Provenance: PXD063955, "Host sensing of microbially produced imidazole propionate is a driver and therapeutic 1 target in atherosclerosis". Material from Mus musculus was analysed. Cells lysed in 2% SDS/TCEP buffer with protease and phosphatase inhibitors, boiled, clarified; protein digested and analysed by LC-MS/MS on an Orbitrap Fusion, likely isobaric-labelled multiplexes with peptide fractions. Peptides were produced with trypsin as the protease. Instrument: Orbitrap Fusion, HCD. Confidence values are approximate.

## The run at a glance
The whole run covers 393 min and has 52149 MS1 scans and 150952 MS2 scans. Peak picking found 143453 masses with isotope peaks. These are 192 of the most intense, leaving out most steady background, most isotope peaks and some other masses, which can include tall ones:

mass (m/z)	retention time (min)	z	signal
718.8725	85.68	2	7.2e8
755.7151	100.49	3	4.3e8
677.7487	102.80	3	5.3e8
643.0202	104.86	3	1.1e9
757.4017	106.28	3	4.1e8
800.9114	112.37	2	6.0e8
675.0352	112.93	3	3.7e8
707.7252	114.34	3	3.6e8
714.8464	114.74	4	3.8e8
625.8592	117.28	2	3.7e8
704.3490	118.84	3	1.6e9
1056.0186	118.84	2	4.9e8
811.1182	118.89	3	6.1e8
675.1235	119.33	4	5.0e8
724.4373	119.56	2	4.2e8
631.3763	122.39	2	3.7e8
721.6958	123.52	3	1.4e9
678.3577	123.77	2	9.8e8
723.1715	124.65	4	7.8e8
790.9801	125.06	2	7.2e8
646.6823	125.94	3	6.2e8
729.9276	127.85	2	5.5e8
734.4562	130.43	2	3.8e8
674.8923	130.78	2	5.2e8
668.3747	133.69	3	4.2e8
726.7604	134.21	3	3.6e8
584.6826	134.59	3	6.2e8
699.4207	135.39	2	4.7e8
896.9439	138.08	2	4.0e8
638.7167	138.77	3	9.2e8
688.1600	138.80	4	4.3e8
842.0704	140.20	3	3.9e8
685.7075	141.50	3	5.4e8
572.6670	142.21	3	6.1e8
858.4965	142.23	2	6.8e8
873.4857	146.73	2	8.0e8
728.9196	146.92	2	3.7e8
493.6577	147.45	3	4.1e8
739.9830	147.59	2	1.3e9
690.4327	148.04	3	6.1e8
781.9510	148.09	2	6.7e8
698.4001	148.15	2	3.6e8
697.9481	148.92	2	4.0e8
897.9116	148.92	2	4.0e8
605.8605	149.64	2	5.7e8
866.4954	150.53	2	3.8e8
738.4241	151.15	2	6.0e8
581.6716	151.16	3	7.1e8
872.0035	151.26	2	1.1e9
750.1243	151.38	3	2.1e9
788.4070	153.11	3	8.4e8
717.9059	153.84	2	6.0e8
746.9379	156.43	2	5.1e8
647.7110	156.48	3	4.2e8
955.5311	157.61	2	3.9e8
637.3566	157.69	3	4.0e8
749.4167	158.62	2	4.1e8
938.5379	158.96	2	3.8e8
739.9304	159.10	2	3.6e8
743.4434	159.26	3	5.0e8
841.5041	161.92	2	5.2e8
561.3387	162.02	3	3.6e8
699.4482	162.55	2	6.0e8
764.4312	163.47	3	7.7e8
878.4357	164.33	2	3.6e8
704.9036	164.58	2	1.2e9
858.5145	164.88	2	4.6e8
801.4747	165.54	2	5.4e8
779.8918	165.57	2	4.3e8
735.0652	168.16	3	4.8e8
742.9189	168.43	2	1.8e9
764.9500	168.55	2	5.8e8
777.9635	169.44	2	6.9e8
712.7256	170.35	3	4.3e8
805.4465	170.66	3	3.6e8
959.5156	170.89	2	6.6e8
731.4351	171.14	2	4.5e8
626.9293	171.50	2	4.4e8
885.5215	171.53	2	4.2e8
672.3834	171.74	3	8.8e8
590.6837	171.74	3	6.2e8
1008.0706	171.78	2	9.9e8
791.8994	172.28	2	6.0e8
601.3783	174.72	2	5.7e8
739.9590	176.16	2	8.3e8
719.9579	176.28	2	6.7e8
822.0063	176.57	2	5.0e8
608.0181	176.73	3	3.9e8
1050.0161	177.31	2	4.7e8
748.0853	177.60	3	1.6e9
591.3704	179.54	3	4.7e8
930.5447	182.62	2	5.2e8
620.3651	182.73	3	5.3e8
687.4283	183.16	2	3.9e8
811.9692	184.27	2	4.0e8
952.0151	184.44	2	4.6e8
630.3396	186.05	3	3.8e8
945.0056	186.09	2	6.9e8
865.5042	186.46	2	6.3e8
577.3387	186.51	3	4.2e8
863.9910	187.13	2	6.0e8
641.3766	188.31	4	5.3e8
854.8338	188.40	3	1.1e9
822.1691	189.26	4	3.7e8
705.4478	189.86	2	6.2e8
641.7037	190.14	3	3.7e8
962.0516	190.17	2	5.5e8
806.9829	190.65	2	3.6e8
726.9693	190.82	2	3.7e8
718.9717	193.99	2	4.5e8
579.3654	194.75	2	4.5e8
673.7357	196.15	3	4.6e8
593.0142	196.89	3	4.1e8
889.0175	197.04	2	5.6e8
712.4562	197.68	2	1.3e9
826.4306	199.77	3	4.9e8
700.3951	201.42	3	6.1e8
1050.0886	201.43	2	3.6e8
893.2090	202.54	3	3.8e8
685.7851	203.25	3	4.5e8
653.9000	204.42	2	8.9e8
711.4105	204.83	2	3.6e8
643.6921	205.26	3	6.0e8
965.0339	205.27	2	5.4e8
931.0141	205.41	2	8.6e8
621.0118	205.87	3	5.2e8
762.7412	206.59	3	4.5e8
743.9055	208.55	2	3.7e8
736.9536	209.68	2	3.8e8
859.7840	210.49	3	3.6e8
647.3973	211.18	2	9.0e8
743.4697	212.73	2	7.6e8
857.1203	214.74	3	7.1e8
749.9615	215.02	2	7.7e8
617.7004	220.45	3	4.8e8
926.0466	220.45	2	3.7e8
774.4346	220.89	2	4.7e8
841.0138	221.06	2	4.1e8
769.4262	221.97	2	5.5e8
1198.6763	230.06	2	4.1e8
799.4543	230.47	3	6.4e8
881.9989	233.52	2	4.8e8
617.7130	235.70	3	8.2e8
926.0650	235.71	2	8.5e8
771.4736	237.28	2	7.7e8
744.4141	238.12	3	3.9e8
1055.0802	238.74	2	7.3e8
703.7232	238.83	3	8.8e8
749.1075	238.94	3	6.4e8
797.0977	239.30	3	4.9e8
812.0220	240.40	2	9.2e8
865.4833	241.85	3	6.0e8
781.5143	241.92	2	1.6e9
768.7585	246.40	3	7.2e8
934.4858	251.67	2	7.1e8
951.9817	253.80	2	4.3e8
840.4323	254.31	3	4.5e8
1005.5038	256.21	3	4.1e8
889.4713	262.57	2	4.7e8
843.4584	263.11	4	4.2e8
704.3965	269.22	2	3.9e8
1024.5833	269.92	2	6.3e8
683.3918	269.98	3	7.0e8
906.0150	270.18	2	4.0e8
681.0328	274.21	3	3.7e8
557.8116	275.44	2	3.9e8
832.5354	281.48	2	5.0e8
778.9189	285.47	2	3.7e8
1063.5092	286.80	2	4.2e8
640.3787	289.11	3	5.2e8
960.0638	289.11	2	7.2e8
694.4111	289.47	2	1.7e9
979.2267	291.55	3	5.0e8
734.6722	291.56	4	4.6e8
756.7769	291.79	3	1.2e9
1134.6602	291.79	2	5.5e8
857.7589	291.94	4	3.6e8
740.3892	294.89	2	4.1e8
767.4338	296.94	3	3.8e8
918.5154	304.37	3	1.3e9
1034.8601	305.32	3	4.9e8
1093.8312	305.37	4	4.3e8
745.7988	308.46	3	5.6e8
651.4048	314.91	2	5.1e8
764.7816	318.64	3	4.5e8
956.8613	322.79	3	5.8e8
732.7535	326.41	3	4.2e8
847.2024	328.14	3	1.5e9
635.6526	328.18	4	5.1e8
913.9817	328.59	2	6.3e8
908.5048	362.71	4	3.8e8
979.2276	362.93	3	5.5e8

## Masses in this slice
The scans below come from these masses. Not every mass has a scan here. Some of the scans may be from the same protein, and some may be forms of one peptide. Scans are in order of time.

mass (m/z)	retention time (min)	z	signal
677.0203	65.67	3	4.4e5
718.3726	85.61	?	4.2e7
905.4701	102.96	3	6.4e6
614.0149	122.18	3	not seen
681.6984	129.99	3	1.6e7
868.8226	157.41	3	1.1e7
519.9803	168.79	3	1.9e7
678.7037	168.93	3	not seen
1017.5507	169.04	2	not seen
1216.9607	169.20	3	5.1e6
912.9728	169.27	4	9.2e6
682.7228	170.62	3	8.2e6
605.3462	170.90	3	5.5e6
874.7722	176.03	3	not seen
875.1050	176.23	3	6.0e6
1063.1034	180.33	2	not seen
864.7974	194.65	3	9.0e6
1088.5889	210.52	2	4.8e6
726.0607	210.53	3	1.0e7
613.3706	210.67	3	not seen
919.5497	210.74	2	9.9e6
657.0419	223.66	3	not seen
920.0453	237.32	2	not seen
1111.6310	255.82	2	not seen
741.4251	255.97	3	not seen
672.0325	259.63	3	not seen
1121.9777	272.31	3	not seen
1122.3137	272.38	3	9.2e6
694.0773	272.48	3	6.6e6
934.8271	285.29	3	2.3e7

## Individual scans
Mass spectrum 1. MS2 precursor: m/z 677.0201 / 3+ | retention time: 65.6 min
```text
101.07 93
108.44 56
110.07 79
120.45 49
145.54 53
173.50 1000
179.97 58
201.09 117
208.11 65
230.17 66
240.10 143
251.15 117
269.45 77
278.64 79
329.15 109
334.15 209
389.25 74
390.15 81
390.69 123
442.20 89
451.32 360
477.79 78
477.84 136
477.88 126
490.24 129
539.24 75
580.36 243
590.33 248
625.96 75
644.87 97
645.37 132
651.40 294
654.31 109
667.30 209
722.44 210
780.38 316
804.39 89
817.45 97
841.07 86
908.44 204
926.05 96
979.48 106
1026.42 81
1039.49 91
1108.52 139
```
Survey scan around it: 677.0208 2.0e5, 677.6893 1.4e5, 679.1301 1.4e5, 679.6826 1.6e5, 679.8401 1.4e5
Best match: HLC(cam)QQLQAEQAAAEK(tmtpro), secure, 99%
Protein: Nuclear mitotic apparatus protein 1 (Numa1, E9Q7G0)
Annotated peaks: 451.32: y1; 580.36: y2; 651.40: y3; 722.44: y4; 251.15: b2; 539.24: b4; 667.30: b5; 334.15: b5(2+); 780.38: b6; 390.69: b6(2+); 908.44: b7; 979.48: b8; 490.24: b8(2+); 1108.52: b9; 654.31: b11(2+); 201.09: internal-AE; 329.15: internal-QAE; 101.07: imm. Q; 110.07: imm. H

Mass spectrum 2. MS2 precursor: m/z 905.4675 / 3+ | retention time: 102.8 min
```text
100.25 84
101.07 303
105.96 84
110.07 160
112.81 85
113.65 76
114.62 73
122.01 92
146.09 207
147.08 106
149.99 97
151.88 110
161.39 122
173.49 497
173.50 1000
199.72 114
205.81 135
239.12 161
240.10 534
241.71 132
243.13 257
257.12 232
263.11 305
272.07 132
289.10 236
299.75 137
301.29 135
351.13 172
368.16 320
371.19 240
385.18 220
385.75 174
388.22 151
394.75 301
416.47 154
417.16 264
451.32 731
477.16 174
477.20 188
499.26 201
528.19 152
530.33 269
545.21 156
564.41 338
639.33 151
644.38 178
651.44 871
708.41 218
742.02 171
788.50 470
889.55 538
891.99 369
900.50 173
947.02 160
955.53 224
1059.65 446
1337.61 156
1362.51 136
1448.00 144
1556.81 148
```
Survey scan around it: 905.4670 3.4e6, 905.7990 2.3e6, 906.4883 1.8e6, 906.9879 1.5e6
Best match: LEQQC(cam)QQQQQQVEGLTHSLK(tmtpro), secure, 99%
Protein: Nuclear mitotic apparatus protein 1 (Numa1, E9Q7G0)
Annotated peaks: 451.32: y1; 564.41: y2; 651.44: y3; 788.50: y4; 394.75: y4(2+); 889.55: y5; 1059.65: y7; 530.33: y7(2+); 644.38: y9(2+); 708.41: y10(2+); 900.50: y13(2+); 243.13: b2; 371.19: b3; 499.26: b4; 385.75: y4-H2O(2+); 891.99: y13-NH3(2+); 955.53: y14-H2O(2+); 239.12: internal-TH; 257.12: internal-QQ; 289.10: internal-QC(cam); 385.18: internal-QQQ; 417.16: internal-QQC(cam); 101.07: imm. Q; 110.07: imm. H

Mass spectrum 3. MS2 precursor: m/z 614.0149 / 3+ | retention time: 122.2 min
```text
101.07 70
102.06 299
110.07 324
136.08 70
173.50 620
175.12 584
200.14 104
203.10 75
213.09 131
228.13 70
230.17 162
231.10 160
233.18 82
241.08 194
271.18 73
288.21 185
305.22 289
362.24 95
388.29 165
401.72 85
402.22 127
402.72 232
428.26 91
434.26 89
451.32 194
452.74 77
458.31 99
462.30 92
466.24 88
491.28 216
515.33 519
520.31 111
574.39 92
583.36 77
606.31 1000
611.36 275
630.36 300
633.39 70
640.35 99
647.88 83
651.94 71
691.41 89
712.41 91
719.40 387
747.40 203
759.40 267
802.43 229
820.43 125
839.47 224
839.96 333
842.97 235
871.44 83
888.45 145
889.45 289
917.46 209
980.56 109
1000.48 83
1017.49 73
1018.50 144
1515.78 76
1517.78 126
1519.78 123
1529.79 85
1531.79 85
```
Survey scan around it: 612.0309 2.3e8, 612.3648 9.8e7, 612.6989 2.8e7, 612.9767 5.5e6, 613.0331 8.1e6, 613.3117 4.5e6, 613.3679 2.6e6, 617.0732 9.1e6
Best match: (tmtpro)-EGQQILQQPLPER, favoured, 80%
Protein: Nuclear mitotic apparatus protein 1 (Numa1, E9Q7G0), if the peptide is right
Annotated peaks: 175.12: y1; 611.36: y5; 980.56: y8; 434.26: b1; 491.28: b2; 747.40: b4; 101.07: imm. Q; 102.06: imm. E; 305.22: tag ion

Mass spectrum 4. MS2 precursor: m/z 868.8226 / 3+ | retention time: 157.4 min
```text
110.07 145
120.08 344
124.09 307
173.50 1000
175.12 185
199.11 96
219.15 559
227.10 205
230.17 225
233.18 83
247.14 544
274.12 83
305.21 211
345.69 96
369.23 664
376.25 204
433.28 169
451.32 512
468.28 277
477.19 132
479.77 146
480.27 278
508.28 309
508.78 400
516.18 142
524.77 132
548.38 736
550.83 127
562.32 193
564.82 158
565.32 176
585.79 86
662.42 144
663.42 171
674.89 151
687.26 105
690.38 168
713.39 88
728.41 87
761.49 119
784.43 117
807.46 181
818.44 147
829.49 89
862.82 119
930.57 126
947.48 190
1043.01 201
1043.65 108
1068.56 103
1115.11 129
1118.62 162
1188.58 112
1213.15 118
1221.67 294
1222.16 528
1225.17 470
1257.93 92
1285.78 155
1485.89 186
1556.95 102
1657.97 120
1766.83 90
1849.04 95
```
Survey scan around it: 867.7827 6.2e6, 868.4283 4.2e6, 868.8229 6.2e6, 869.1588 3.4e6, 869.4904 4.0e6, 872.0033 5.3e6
Best match: (tmtpro)-AGEQQETASLELLK(tmtpro)EPPR, secure, 99%
Protein: Nuclear mitotic apparatus protein 1 (Numa1, E9Q7G0)
Annotated peaks: 175.12: y1; 369.23: y3; 930.57: y5; 1043.65: y6; 1285.78: y8; 1485.89: y10; 1556.95: y11; 1657.97: y12; 829.49: y12(2+); 1115.11: y17(2+); 376.25: b1; 433.28: b2; 562.32: b3; 690.38: b4; 818.44: b5; 947.48: b6; 1118.62: b15(2+); 1188.58: b9-H2O; 862.82: parent-H2O(3+); 305.21: tag ion

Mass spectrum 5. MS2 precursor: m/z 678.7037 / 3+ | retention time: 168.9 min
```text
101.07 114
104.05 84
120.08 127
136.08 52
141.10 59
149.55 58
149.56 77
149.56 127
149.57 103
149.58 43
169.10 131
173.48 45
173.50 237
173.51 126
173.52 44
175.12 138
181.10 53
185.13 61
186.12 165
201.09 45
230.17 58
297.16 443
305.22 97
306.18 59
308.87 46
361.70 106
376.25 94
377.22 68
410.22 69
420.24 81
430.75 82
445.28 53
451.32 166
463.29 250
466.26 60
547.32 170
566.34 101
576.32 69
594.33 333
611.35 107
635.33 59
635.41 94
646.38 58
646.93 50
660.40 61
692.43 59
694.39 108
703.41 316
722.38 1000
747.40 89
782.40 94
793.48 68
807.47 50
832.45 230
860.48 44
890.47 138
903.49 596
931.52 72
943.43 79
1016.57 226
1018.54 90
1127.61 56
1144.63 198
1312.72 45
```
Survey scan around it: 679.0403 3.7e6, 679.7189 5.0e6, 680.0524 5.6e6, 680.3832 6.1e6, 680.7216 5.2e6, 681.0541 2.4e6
Best match: (tmtpro)-ASMQPAQIAEGVGITTR, secure, 99%
Protein: Nuclear mitotic apparatus protein 1 (Numa1, E9Q7G0)
Annotated peaks: 175.12: y1; 377.22: y3; 547.32: y5; 646.38: y6; 703.41: y7; 832.45: y8; 903.49: y9; 1016.57: y10; 1144.63: y11; 1312.72: y13; 376.25: b1; 463.29: b2; 594.33: b3; 722.38: b4; 890.47: b6; 1018.54: b7; 1127.61: y11-NH3; 445.28: b2-H2O; 576.32: b3-H2O; 694.39: a4; 141.10: internal-PA-CO; 169.10: internal-PA; 185.13: internal-IA; 201.09: internal-AE; 297.16: internal-QPA; 101.07: imm. Q; 104.05: imm. M; 305.22: tag ion

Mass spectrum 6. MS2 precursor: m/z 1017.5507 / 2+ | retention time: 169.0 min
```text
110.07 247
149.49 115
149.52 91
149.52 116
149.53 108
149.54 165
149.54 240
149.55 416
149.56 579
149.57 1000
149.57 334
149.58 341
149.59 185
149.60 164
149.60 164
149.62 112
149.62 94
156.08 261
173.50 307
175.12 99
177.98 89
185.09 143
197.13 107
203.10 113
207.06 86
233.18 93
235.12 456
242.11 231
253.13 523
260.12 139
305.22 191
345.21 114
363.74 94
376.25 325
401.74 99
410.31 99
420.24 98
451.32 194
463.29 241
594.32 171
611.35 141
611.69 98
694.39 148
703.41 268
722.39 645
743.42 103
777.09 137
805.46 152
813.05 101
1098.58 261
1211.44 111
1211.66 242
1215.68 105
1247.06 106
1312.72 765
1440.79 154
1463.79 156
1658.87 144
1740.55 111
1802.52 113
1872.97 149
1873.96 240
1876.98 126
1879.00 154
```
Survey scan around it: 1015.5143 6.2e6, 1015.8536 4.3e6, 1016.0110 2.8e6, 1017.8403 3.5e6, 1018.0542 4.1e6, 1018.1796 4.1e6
The same neutral mass as scan 5, at another charge and at about the same time. Shared peaks include scan 5's b1, b2, b3, b4, y1, y7 and y13.
Best match: (tmtpro)-ASMQPAQIAEGVGITTR, probable, 90%
Protein: Nuclear mitotic apparatus protein 1 (Numa1, E9Q7G0)
Annotated peaks: 175.12: y1; 703.41: y7; 1215.68: y12; 1312.72: y13; 1440.79: y14; 1658.87: y16; 376.25: b1; 463.29: b2; 594.32: b3; 722.39: b4; 694.39: a4; 305.22: tag ion

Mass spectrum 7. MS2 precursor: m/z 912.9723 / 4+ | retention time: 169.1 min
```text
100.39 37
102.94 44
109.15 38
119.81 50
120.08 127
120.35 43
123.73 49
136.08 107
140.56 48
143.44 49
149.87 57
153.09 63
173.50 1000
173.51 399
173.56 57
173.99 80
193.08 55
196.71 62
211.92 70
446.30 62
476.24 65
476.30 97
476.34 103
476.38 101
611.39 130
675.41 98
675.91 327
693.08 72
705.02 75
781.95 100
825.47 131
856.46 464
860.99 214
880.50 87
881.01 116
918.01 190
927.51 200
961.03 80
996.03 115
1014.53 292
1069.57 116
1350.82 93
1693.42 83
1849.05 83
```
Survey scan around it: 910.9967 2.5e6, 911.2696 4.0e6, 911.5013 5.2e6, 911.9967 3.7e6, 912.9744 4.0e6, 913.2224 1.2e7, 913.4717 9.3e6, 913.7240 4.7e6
Best match: (tmtpro)-K(tmtpro)LELEEPDSANSSFYSTQSAPASQANLR, probable, 90%
Protein: Nuclear mitotic apparatus protein 1 (Numa1, E9Q7G0)
Annotated peaks: 856.46: y8; 927.51: y9; 1014.53: y10; 611.39: b5(2+); 1350.82: b6; 675.91: b6(2+); 781.95: b8(2+); 825.47: b9(2+); 860.99: b10(2+); 918.01: b11(2+); 996.03: b13-H2O(2+); 1069.57: b14-H2O(2+); 120.08: imm. F; 136.08: imm. Y

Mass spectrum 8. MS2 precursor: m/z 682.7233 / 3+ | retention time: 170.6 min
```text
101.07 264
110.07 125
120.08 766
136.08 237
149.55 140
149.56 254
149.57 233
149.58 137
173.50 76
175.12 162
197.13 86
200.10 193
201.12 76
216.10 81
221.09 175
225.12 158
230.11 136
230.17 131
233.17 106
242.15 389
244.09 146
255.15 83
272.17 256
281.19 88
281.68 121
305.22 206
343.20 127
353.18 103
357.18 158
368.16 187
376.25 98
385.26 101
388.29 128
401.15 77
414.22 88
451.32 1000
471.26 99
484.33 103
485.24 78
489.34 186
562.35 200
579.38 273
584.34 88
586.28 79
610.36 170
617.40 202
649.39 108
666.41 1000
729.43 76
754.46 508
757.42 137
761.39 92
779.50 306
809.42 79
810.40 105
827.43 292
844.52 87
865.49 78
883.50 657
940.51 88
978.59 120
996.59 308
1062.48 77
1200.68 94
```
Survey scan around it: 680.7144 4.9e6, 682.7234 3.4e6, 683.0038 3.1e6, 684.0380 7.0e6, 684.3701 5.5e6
Best match: LQTQLNELQAQLSQK(tmtpro), secure, 99%
Protein: Nuclear mitotic apparatus protein 1 (Numa1, E9Q7G0)
Annotated peaks: 451.32: y1; 579.38: y2; 666.41: y3; 779.50: y4; 978.59: y6; 242.15: b2; 343.20: b3; 471.26: b4; 584.34: b5; 827.43: b7; 940.51: b8; 562.35: y2-NH3; 281.68: y2-NH3(2+); 649.39: y3-NH3; 225.12: b2-NH3; 809.42: b7-H2O; 810.40: b7-NH3; 357.18: internal-LNE; 485.24: internal-QLNE; 101.07: imm. Q; 305.22: tag ion

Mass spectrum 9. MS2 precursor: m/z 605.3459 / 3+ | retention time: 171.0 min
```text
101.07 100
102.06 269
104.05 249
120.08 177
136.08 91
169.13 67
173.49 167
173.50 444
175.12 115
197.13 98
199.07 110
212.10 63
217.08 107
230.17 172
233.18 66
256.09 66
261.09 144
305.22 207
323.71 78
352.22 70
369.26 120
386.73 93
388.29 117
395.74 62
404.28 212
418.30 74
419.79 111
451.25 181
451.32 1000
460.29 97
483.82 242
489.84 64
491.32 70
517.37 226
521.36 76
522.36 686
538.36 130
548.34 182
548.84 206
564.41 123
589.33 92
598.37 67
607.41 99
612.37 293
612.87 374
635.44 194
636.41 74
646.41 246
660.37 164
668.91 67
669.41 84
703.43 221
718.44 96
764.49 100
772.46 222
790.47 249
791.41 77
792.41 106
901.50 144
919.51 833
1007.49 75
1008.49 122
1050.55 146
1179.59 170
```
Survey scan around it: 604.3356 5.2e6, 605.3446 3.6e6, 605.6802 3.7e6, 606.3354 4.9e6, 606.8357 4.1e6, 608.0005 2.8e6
Best match: (tmtpro)-VIEGSEMELAK(tmtpro), secure, 99%
Protein: Nuclear mitotic apparatus protein 1 (Numa1, E9Q7G0)
Annotated peaks: 451.32: y1; 522.36: y2; 635.44: y3; 764.49: y4; 404.28: b1; 517.37: b2; 646.41: b3; 703.43: b4; 790.47: b5; 919.51: b6; 1050.55: b7; 1179.59: b8; 772.46: b5-H2O; 901.50: b6-H2O; 199.07: internal-SE-H2O; 217.08: internal-SE; 261.09: internal-EM; 102.06: imm. E; 104.05: imm. M; 305.22: tag ion
Probably mixed in: (tmtpro)-K(tmtpro)TQEQLASEMAELTAR, charge 4, m/z 604.34; its peaks: 175.12: y1; 460.29: y4; 589.33: y5; 660.37: y6; 791.41: y7; 1007.49: y9

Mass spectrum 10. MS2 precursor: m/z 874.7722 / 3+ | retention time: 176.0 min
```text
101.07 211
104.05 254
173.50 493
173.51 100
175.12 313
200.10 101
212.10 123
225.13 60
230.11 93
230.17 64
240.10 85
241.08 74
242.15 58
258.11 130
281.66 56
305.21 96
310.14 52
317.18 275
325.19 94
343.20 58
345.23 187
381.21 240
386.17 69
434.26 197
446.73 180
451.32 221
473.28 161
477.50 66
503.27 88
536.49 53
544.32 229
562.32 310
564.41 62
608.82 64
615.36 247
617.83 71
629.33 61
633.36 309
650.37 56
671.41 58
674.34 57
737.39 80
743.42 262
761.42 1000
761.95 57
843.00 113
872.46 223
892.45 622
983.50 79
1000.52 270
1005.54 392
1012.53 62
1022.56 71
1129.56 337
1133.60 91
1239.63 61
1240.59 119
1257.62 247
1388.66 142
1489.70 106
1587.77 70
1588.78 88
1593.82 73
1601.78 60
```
Best match: (tmtpro)-EQAQMLQTMQEQEQAAQGLR, secure, 99%
Protein: Nuclear mitotic apparatus protein 1 (Numa1, E9Q7G0)
Annotated peaks: 175.12: y1; 345.23: y3; 473.28: y4; 544.32: y5; 615.36: y6; 743.42: y7; 872.46: y8; 1000.52: y9; 1129.56: y10; 1257.62: y11; 1388.66: y12; 434.26: b1; 562.32: b2; 633.36: b3; 761.42: b4; 892.45: b5; 1005.54: b6; 1133.60: b7; 983.50: y9-NH3; 1240.59: y11-NH3; 200.10: internal-QA; 212.10: internal-QT-H2O; 230.11: internal-QT; 240.10: internal-QE-H2O; 242.15: internal-LQ; 258.11: internal-QE; 325.19: internal-LQT-H2O; 343.20: internal-LQT; 386.17: internal-QEQ; 101.07: imm. Q; 104.05: imm. M; 305.21: tag ion

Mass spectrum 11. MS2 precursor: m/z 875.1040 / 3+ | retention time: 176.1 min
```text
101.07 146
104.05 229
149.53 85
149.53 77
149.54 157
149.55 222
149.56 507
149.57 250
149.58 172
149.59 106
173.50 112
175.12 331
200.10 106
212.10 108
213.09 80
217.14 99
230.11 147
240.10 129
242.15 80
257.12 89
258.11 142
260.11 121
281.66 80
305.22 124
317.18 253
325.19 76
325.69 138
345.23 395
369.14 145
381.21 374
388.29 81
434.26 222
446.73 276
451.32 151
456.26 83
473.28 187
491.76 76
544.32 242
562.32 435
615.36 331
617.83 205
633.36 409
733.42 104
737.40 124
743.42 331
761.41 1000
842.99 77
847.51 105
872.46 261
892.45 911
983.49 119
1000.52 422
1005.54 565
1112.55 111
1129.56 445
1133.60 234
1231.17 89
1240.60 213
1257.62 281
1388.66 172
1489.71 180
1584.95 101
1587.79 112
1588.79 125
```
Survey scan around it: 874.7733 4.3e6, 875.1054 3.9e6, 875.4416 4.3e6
Best match: (tmtpro)-EQAQMLQTMQEQEQAAQGLR via the M+1 peak, secure, 99%
Protein: Nuclear mitotic apparatus protein 1 (Numa1, E9Q7G0)
Annotated peaks: 175.12: y1; 345.23: y3; 473.28: y4; 544.32: y5; 615.36: y6; 743.42: y7; 872.46: y8; 1000.52: y9; 1129.56: y10; 1257.62: y11; 1388.66: y12; 1489.71: y13; 434.26: b1; 562.32: b2; 633.36: b3; 761.41: b4; 892.45: b5; 1005.54: b6; 1133.60: b7; 456.26: y4-NH3; 983.49: y9-NH3; 491.76: y9-H2O(2+); 1240.60: y11-NH3; 733.42: a4; 200.10: internal-QA; 212.10: internal-QT-H2O; 230.11: internal-QT; 240.10: internal-QE-H2O; 242.15: internal-LQ; 257.12: internal-AQG; 258.11: internal-QE; 260.11: internal-QM; 101.07: imm. Q; 104.05: imm. M; 305.22: tag ion

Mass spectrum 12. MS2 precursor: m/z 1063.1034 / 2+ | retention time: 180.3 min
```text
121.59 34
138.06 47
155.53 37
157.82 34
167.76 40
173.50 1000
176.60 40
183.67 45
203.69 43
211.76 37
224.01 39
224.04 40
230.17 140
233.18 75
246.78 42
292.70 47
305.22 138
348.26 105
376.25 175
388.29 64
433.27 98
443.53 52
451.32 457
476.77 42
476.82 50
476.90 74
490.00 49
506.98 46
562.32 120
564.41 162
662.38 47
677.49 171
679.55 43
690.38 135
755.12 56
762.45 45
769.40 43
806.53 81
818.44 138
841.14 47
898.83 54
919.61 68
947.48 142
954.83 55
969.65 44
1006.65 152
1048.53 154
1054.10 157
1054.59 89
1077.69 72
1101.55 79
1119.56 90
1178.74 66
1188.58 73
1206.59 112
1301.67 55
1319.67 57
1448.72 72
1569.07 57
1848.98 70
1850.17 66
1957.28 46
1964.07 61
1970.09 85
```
Relative to scan 4, this peptide measures about 479.25 Da lighter. Shared peaks include scan 4's b1, b2, b3, b4, b5 and b6. Shifted by that mass: scan 4's y5 to 451.32 (y1 here), y6 to 564.41 (y2 here), y8 to 806.53 (y4 here), y10 to 1006.65 (y6 here), y11 to 1077.69 (y7 here).
Best match: (tmtpro)-AGEQQETASLELLK(tmtpro), secure, 99%
Protein: Nuclear mitotic apparatus protein 1 (Numa1, E9Q7G0)
Annotated peaks: 451.32: y1; 564.41: y2; 677.49: y3; 806.53: y4; 919.61: y5; 1006.65: y6; 1077.69: y7; 1178.74: y8; 376.25: b1; 433.27: b2; 562.32: b3; 690.38: b4; 818.44: b5; 947.48: b6; 1048.53: b7; 1119.56: b8; 1206.59: b9; 1319.67: b10; 1448.72: b11; 1101.55: b8-H2O; 1188.58: b9-H2O; 1301.67: b10-H2O; 348.26: a1; 662.38: a4; 1054.10: parent-H2O(2+); 1054.59: parent-NH3(2+); 305.22: tag ion

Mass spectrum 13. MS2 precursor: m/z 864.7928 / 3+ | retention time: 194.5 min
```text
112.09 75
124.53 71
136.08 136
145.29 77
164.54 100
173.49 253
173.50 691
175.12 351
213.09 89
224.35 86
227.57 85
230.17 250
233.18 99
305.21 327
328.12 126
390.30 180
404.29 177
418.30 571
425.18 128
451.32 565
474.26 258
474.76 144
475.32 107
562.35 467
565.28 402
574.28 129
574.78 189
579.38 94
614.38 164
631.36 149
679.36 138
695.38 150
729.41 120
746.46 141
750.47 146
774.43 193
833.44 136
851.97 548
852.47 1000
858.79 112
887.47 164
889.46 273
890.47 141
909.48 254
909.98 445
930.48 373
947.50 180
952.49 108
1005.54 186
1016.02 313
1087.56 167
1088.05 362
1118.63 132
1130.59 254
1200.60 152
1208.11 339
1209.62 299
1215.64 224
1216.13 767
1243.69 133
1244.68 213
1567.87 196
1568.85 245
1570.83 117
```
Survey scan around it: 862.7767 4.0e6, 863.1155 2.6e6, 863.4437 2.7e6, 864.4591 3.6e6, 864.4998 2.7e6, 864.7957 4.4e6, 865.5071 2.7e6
Best match: (tmtpro)-LGSPDDGN(deam)SALLSLPGYRPTTR, outside chance, 35%
Protein: Nuclear mitotic apparatus protein 1 (Numa1, E9Q7G0), if the peptide is right
Annotated peaks: 175.12: y1; 474.26: y4; 947.50: y8; 852.47: y16(2+); 909.98: y17(2+); 1016.02: y19(2+); 1088.05: y21(2+); 418.30: b1; 475.32: b2; 562.35: b3; 774.43: b5; 889.46: b6; 1209.62: b21(2+); 833.44: y7-NH3; 930.48: y8-NH3; 1130.59: y10-NH3; 1243.69: y11-NH3; 390.30: a1; 858.79: parent-H2O(3+); 213.09: internal-PD; 328.12: internal-PDD; 112.09: imm. R-NH3; 136.08: imm. Y; 305.21: tag ion

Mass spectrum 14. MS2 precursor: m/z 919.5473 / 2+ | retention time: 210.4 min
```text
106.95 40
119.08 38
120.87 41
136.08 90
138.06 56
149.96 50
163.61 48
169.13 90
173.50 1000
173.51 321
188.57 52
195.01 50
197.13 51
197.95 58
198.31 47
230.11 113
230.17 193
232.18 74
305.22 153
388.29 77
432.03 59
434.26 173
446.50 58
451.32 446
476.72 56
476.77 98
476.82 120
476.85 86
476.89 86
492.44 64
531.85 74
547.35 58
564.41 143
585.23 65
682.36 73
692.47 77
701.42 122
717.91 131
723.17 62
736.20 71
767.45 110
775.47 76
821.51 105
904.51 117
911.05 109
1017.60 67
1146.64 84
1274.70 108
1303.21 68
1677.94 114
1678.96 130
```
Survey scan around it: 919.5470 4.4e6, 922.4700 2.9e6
Best match: (tmtpro)-ELQQTLEQLK(tmtpro), secure, 99%
Protein: Nuclear mitotic apparatus protein 1 (Numa1, E9Q7G0)
Annotated peaks: 451.32: y1; 564.41: y2; 692.47: y3; 821.51: y4; 434.26: b1; 547.35: b2; 904.51: b5; 1017.60: b6; 1146.64: b7; 1274.70: b8; 911.05: parent-NH3(2+); 305.22: tag ion

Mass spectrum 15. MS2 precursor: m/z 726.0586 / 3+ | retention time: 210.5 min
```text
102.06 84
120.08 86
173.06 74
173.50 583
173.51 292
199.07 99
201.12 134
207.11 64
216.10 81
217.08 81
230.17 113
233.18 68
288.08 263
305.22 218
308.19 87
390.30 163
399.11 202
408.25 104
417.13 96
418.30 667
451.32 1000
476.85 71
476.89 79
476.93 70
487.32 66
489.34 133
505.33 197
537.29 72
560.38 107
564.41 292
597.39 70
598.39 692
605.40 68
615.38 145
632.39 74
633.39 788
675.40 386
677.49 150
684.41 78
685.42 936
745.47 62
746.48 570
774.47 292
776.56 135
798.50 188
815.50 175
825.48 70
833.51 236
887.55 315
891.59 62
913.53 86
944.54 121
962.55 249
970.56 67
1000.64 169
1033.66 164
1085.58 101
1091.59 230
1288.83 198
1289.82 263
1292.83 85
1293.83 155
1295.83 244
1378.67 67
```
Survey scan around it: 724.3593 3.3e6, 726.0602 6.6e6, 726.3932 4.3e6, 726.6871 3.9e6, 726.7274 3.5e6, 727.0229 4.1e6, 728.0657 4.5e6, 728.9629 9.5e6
Best match: (tmtpro)-ISQLSEEN(deam)GDLSFK(tmtpro), secure, 99%
Protein: Nuclear mitotic apparatus protein 1 (Numa1, E9Q7G0)
Annotated peaks: 451.32: y1; 598.39: y2; 685.42: y3; 798.50: y4; 913.53: y5; 970.56: y6; 1085.58: y7; 418.30: b1; 505.33: b2; 633.39: b3; 746.48: b4; 833.51: b5; 962.55: b6; 1091.59: b7; 1378.67: b10; 487.32: b2-H2O; 615.38: b3-H2O; 815.50: b5-H2O; 944.54: b6-H2O; 390.30: a1; 605.40: a3; 173.06: internal-N(deam)G; 199.07: internal-SE-H2O; 201.12: internal-LS; 216.10: internal-SQ; 217.08: internal-SE; 288.08: internal-N(deam)GD; 417.13: internal-EN(deam)GD; 102.06: imm. E; 120.08: imm. F; 305.22: tag ion

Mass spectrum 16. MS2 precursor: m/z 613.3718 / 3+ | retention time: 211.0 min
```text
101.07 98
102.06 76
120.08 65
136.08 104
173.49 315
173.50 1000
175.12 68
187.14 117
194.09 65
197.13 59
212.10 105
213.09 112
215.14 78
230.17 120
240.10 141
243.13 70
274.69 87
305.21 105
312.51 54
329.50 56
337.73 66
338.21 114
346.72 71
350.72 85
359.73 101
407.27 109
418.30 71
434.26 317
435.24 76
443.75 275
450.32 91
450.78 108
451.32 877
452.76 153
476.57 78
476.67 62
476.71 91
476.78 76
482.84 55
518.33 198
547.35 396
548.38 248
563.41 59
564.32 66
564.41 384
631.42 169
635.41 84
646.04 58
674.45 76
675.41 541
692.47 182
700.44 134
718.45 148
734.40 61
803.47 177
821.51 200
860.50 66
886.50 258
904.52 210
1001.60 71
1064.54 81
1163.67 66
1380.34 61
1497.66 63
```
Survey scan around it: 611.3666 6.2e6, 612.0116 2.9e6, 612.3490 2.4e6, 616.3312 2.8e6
The same neutral mass as scan 14, at another charge. The peaks in common include that scan's b1, b2, b5, y1, y2, y3 and y4.
Best match: (tmtpro)-ELQQTLEQLK(tmtpro), probable, 90%
Protein: Nuclear mitotic apparatus protein 1 (Numa1, E9Q7G0)
Annotated peaks: 451.32: y1; 564.41: y2; 692.47: y3; 821.51: y4; 518.33: y6(2+); 434.26: b1; 547.35: b2; 675.41: b3; 803.47: b4; 904.52: b5; 886.50: b5-H2O; 101.07: imm. Q; 102.06: imm. E; 305.21: tag ion

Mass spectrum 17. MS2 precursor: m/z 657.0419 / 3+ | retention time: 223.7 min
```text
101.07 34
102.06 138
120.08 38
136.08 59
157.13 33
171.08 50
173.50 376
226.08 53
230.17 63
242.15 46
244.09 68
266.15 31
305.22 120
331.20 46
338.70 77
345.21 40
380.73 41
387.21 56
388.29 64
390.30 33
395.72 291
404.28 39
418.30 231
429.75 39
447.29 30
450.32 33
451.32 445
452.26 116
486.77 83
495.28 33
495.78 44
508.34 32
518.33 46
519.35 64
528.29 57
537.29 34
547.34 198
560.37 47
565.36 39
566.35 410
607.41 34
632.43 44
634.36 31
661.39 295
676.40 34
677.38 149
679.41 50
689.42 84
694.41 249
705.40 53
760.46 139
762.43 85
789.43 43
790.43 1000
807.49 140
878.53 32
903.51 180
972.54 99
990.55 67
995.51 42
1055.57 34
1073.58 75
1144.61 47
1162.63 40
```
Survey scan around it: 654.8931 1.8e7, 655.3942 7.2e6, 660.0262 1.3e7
Best match: (tmtpro)-LENELSTALQDK(tmtpro), secure, 99%
Protein: Nuclear mitotic apparatus protein 1 (Numa1, E9Q7G0)
Annotated peaks: 451.32: y1; 566.35: y2; 694.41: y3; 807.49: y4; 878.53: y5; 418.30: b1; 547.34: b2; 661.39: b3; 790.43: b4; 903.51: b5; 990.55: b6; 1162.63: b8; 676.40: y3-H2O; 677.38: y3-NH3; 338.70: y3-H2O(2+); 972.54: b6-H2O; 1073.58: b7-H2O; 1144.61: b8-H2O; 390.30: a1; 519.35: a2; 762.43: a4; 226.08: internal-EN-H2O; 242.15: internal-LQ; 244.09: internal-EN; 101.07: imm. Q; 102.06: imm. E; 305.22: tag ion

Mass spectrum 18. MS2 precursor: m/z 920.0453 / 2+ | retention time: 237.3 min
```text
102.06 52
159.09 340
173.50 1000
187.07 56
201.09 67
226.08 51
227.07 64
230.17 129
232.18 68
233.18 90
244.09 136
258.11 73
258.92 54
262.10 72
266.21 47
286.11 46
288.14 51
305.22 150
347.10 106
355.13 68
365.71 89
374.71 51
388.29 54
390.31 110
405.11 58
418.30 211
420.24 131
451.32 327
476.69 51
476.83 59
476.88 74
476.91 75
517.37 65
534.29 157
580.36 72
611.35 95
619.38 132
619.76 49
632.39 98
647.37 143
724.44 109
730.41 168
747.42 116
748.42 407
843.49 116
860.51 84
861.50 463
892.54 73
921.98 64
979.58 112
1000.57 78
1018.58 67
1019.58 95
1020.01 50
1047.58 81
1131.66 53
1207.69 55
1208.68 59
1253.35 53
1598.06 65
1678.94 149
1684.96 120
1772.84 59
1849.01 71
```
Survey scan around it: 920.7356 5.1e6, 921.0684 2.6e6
Best match: (tmtpro)-LVDDLSALQEK(tmtpro), secure, 99%
Protein: Nuclear mitotic apparatus protein 1 (Numa1, E9Q7G0)
Annotated peaks: 451.32: y1; 580.36: y2; 892.54: y5; 979.58: y6; 1207.69: y8; 418.30: b1; 517.37: b2; 632.39: b3; 747.42: b4; 860.51: b5; 1018.58: b7; 1131.66: b8; 1000.57: b7-H2O; 390.31: a1; 102.06: imm. E; 305.22: tag ion; 1208.68: y8 iso1

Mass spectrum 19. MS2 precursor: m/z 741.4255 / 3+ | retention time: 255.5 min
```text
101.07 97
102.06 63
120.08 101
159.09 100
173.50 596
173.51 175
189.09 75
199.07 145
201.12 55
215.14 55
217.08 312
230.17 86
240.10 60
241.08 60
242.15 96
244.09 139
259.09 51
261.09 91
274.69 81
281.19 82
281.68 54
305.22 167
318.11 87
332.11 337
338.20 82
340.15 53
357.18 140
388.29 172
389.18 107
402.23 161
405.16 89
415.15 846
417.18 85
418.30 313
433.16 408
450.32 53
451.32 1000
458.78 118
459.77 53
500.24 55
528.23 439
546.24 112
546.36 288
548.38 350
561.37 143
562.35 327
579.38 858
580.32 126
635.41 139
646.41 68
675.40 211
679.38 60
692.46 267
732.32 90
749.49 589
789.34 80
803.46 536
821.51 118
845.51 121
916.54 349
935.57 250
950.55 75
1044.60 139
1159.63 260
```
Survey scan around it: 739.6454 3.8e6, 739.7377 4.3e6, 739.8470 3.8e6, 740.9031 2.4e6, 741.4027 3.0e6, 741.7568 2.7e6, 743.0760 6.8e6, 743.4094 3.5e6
Best match: (tmtpro)-LQEQLQDLEELQK(tmtpro), secure, 99%
Protein: Nuclear mitotic apparatus protein 1 (Numa1, E9Q7G0)
Annotated peaks: 451.32: y1; 579.38: y2; 692.46: y3; 821.51: y4; 950.55: y5; 418.30: b1; 546.36: b2; 675.40: b3; 803.46: b4; 916.54: b5; 1044.60: b6; 1159.63: b7; 561.37: y2-H2O; 562.35: y2-NH3; 281.68: y2-NH3(2+); 357.18: internal-LQD; 500.24: internal-EELQ; 101.07: imm. Q; 102.06: imm. E; 305.22: tag ion

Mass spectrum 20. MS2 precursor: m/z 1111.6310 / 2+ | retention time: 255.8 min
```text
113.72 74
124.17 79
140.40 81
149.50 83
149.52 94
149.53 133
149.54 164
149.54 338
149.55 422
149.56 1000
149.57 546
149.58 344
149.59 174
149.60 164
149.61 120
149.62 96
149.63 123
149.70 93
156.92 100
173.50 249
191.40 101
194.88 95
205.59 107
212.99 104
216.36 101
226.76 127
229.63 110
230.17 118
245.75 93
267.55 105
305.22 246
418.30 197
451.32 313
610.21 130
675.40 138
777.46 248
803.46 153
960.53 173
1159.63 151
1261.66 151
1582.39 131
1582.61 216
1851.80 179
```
Same neutral mass as scan 19, at another charge and at about the same time. The peaks in common include scan 19's b1, b3, b4, b7 and y1.
Best match: (tmtpro)-LQEQLQDLEELQK(tmtpro), probable, 90%
Protein: Nuclear mitotic apparatus protein 1 (Numa1, E9Q7G0)
Annotated peaks: 451.32: y1; 418.30: b1; 675.40: b3; 803.46: b4; 1159.63: b7; 305.22: tag ion

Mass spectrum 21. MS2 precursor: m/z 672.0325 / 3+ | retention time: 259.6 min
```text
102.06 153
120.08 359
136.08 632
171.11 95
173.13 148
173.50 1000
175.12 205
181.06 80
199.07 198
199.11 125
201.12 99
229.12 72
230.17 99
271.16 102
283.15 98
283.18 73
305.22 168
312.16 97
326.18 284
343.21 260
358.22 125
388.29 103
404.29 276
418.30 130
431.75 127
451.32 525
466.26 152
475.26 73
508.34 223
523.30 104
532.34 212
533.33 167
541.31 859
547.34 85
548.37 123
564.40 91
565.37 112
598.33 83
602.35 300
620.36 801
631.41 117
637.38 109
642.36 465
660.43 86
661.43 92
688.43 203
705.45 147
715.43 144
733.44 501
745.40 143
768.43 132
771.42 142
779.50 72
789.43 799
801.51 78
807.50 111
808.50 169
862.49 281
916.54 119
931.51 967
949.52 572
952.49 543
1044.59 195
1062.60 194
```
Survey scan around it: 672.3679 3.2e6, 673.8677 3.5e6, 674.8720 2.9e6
Best match: (tmtpro)-VESLESLYFTPTPAR, secure, 99%
Protein: Nuclear mitotic apparatus protein 1 (Numa1, E9Q7G0)
Annotated peaks: 175.12: y1; 343.21: y3; 541.31: y5; 271.16: y5(2+); 642.36: y6; 789.43: y7; 952.49: y8; 404.29: b1; 533.33: b2; 620.36: b3; 733.44: b4; 862.49: b5; 949.52: b6; 1062.60: b7; 326.18: y3-NH3; 523.30: y5-H2O; 771.42: y7-H2O; 602.35: b3-H2O; 715.43: b4-H2O; 931.51: b6-H2O; 1044.59: b7-H2O; 705.45: a4; 171.11: internal-TP-CO; 173.13: internal-SL-CO; 199.11: internal-TP; 201.12: internal-SL; 102.06: imm. E; 120.08: imm. F; 136.08: imm. Y; 305.22: tag ion

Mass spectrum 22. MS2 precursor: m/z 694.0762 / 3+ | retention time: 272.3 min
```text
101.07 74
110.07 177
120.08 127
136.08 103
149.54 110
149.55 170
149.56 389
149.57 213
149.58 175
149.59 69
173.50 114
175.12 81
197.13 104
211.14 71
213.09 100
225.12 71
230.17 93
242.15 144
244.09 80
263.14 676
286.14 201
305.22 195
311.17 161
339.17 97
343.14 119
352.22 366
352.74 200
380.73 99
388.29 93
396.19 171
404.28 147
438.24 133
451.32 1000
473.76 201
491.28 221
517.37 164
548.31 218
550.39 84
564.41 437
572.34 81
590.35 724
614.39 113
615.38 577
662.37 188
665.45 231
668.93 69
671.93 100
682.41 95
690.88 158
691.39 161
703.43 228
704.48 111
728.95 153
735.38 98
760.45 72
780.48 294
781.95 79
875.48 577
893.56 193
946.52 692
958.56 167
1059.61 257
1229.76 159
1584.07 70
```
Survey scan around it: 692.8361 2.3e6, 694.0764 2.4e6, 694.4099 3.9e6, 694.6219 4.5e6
Best match: (tmtpro)-GEVLGDALQLDTLK(tmtpro), secure, 99%
Protein: Nuclear mitotic apparatus protein 1 (Numa1, E9Q7G0)
Annotated peaks: 451.32: y1; 564.41: y2; 665.45: y3; 780.48: y4; 893.56: y5; 491.28: b2; 590.35: b3; 703.43: b4; 760.45: b5; 875.48: b6; 946.52: b7; 1059.61: b8; 572.34: b3-H2O; 244.09: internal-GDA; 286.14: internal-LGD; 101.07: imm. Q; 305.22: tag ion

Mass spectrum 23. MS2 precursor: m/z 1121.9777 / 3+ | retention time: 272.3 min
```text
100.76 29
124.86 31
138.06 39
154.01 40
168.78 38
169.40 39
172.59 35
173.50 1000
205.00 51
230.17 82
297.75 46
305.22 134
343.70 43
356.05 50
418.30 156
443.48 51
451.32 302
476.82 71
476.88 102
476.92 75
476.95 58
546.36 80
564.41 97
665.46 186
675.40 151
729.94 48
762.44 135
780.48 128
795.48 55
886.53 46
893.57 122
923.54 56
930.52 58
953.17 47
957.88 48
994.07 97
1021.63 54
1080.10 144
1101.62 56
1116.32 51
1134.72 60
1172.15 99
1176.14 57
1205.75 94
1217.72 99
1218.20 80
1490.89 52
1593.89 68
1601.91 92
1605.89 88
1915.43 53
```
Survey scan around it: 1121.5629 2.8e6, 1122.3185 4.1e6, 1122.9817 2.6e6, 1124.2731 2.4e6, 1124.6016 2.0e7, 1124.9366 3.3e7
Against scan 22, this peptide measures about 1283.70 Da heavier. Recurring here: scan 22's y1, y2, y3, y4 and y5.
Best match: (tmtpro)-LQESPAPEK(tmtpro)GEVLGDALQLDTLK(tmtpro), secure, 99%
Protein: Nuclear mitotic apparatus protein 1 (Numa1, E9Q7G0)
Annotated peaks: 451.32: y1; 564.41: y2; 665.46: y3; 780.48: y4; 893.57: y5; 1021.63: y6; 1134.72: y7; 1205.75: y8; 1490.89: y11; 795.48: y12(2+); 1217.72: y17(2+); 418.30: b1; 546.36: b2; 675.40: b3; 762.44: b4; 930.52: b6; 994.07: b13(2+); 1080.10: b15(2+); 1172.15: b17(2+); 1116.32: parent-NH3(3+); 305.22: tag ion

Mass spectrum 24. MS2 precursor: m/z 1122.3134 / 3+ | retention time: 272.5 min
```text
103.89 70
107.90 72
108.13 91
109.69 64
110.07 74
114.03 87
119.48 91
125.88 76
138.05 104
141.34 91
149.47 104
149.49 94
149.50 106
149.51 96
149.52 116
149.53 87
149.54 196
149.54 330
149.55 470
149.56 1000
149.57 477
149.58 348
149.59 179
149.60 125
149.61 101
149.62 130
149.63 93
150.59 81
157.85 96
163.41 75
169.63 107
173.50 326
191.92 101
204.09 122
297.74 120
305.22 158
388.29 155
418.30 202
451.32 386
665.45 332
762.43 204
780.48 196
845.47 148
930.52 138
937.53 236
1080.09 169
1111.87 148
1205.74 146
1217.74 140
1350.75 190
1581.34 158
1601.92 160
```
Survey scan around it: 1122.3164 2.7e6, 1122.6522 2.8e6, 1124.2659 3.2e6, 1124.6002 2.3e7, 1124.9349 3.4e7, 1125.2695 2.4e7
Best match: (tmtpro)-LQESPAPEK(tmtpro)GEVLGDALQLDTLK(tmtpro) via the M+1 peak, probable, 90%
Protein: Nuclear mitotic apparatus protein 1 (Numa1, E9Q7G0)
Annotated peaks: 451.32: y1; 665.45: y3; 780.48: y4; 1205.74: y8; 418.30: b1; 762.43: b4; 930.52: b6; 937.53: b12(2+); 1080.09: b15(2+); 845.47: internal-PEK(tmtpro)GE; 305.22: tag ion

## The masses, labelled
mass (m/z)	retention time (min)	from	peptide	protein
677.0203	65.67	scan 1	HLC(cam)QQLQAEQAAAEK(tmtpro)	Numa1
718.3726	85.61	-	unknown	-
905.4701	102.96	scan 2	LEQQC(cam)QQQQQQVEGLTHSLK(tmtpro)	Numa1
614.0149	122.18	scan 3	(tmtpro)-EGQQILQQPLPER (uncertain)	Numa1, if the peptide is right
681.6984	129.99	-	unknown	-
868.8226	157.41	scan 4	(tmtpro)-AGEQQETASLELLK(tmtpro)EPPR	Numa1
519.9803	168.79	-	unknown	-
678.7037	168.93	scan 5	(tmtpro)-ASMQPAQIAEGVGITTR	Numa1
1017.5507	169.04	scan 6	(tmtpro)-ASMQPAQIAEGVGITTR	Numa1
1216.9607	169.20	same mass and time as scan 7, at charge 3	(tmtpro)-K(tmtpro)LELEEPDSANSSFYSTQSAPASQANLR	Numa1
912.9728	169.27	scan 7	(tmtpro)-K(tmtpro)LELEEPDSANSSFYSTQSAPASQANLR	Numa1
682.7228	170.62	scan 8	LQTQLNELQAQLSQK(tmtpro)	Numa1
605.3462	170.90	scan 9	(tmtpro)-VIEGSEMELAK(tmtpro)	Numa1
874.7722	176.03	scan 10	(tmtpro)-EQAQMLQTMQEQEQAAQGLR	Numa1
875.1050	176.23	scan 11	(tmtpro)-EQAQMLQTMQEQEQAAQGLR via the M+1 peak	Numa1
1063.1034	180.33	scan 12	(tmtpro)-AGEQQETASLELLK(tmtpro)	Numa1
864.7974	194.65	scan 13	(tmtpro)-LGSPDDGN(deam)SALLSLPGYRPTTR (only a guess)	Numa1, if the peptide is right
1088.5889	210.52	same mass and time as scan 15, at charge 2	(tmtpro)-ISQLSEEN(deam)GDLSFK(tmtpro)	Numa1
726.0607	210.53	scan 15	(tmtpro)-ISQLSEEN(deam)GDLSFK(tmtpro)	Numa1
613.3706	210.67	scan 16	(tmtpro)-ELQQTLEQLK(tmtpro)	Numa1
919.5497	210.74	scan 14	(tmtpro)-ELQQTLEQLK(tmtpro)	Numa1
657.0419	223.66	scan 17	(tmtpro)-LENELSTALQDK(tmtpro)	Numa1
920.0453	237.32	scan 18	(tmtpro)-LVDDLSALQEK(tmtpro)	Numa1
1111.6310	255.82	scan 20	(tmtpro)-LQEQLQDLEELQK(tmtpro)	Numa1
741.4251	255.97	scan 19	(tmtpro)-LQEQLQDLEELQK(tmtpro)	Numa1
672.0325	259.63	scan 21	(tmtpro)-VESLESLYFTPTPAR	Numa1
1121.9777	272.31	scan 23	(tmtpro)-LQESPAPEK(tmtpro)GEVLGDALQLDTLK(tmtpro)	Numa1
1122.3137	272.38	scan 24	(tmtpro)-LQESPAPEK(tmtpro)GEVLGDALQLDTLK(tmtpro) via the M+1 peak	Numa1
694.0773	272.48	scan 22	(tmtpro)-GEVLGDALQLDTLK(tmtpro)	Numa1
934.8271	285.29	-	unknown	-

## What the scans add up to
- Scans 1, 2, 4, 5, 6, 7, 8, 9, 10, 11, 12, 14, 15, 16, 17, 18, 19, 20, 21, 22, 23 and 24: 17 peptides of Nuclear mitotic apparatus protein 1 (Numa1, E9Q7G0). These scans cover residues 87-97, 311-324, 360-371, 395-417, 525-544, 885-895, 913-930, 1069-1078, 1128-1147, 1361-1375, 1571-1585, 1613-1625, 1749-1763, 1804-1831 and 1950-1966 of its 2094 residues. Scans 3 and 13 may belong here too.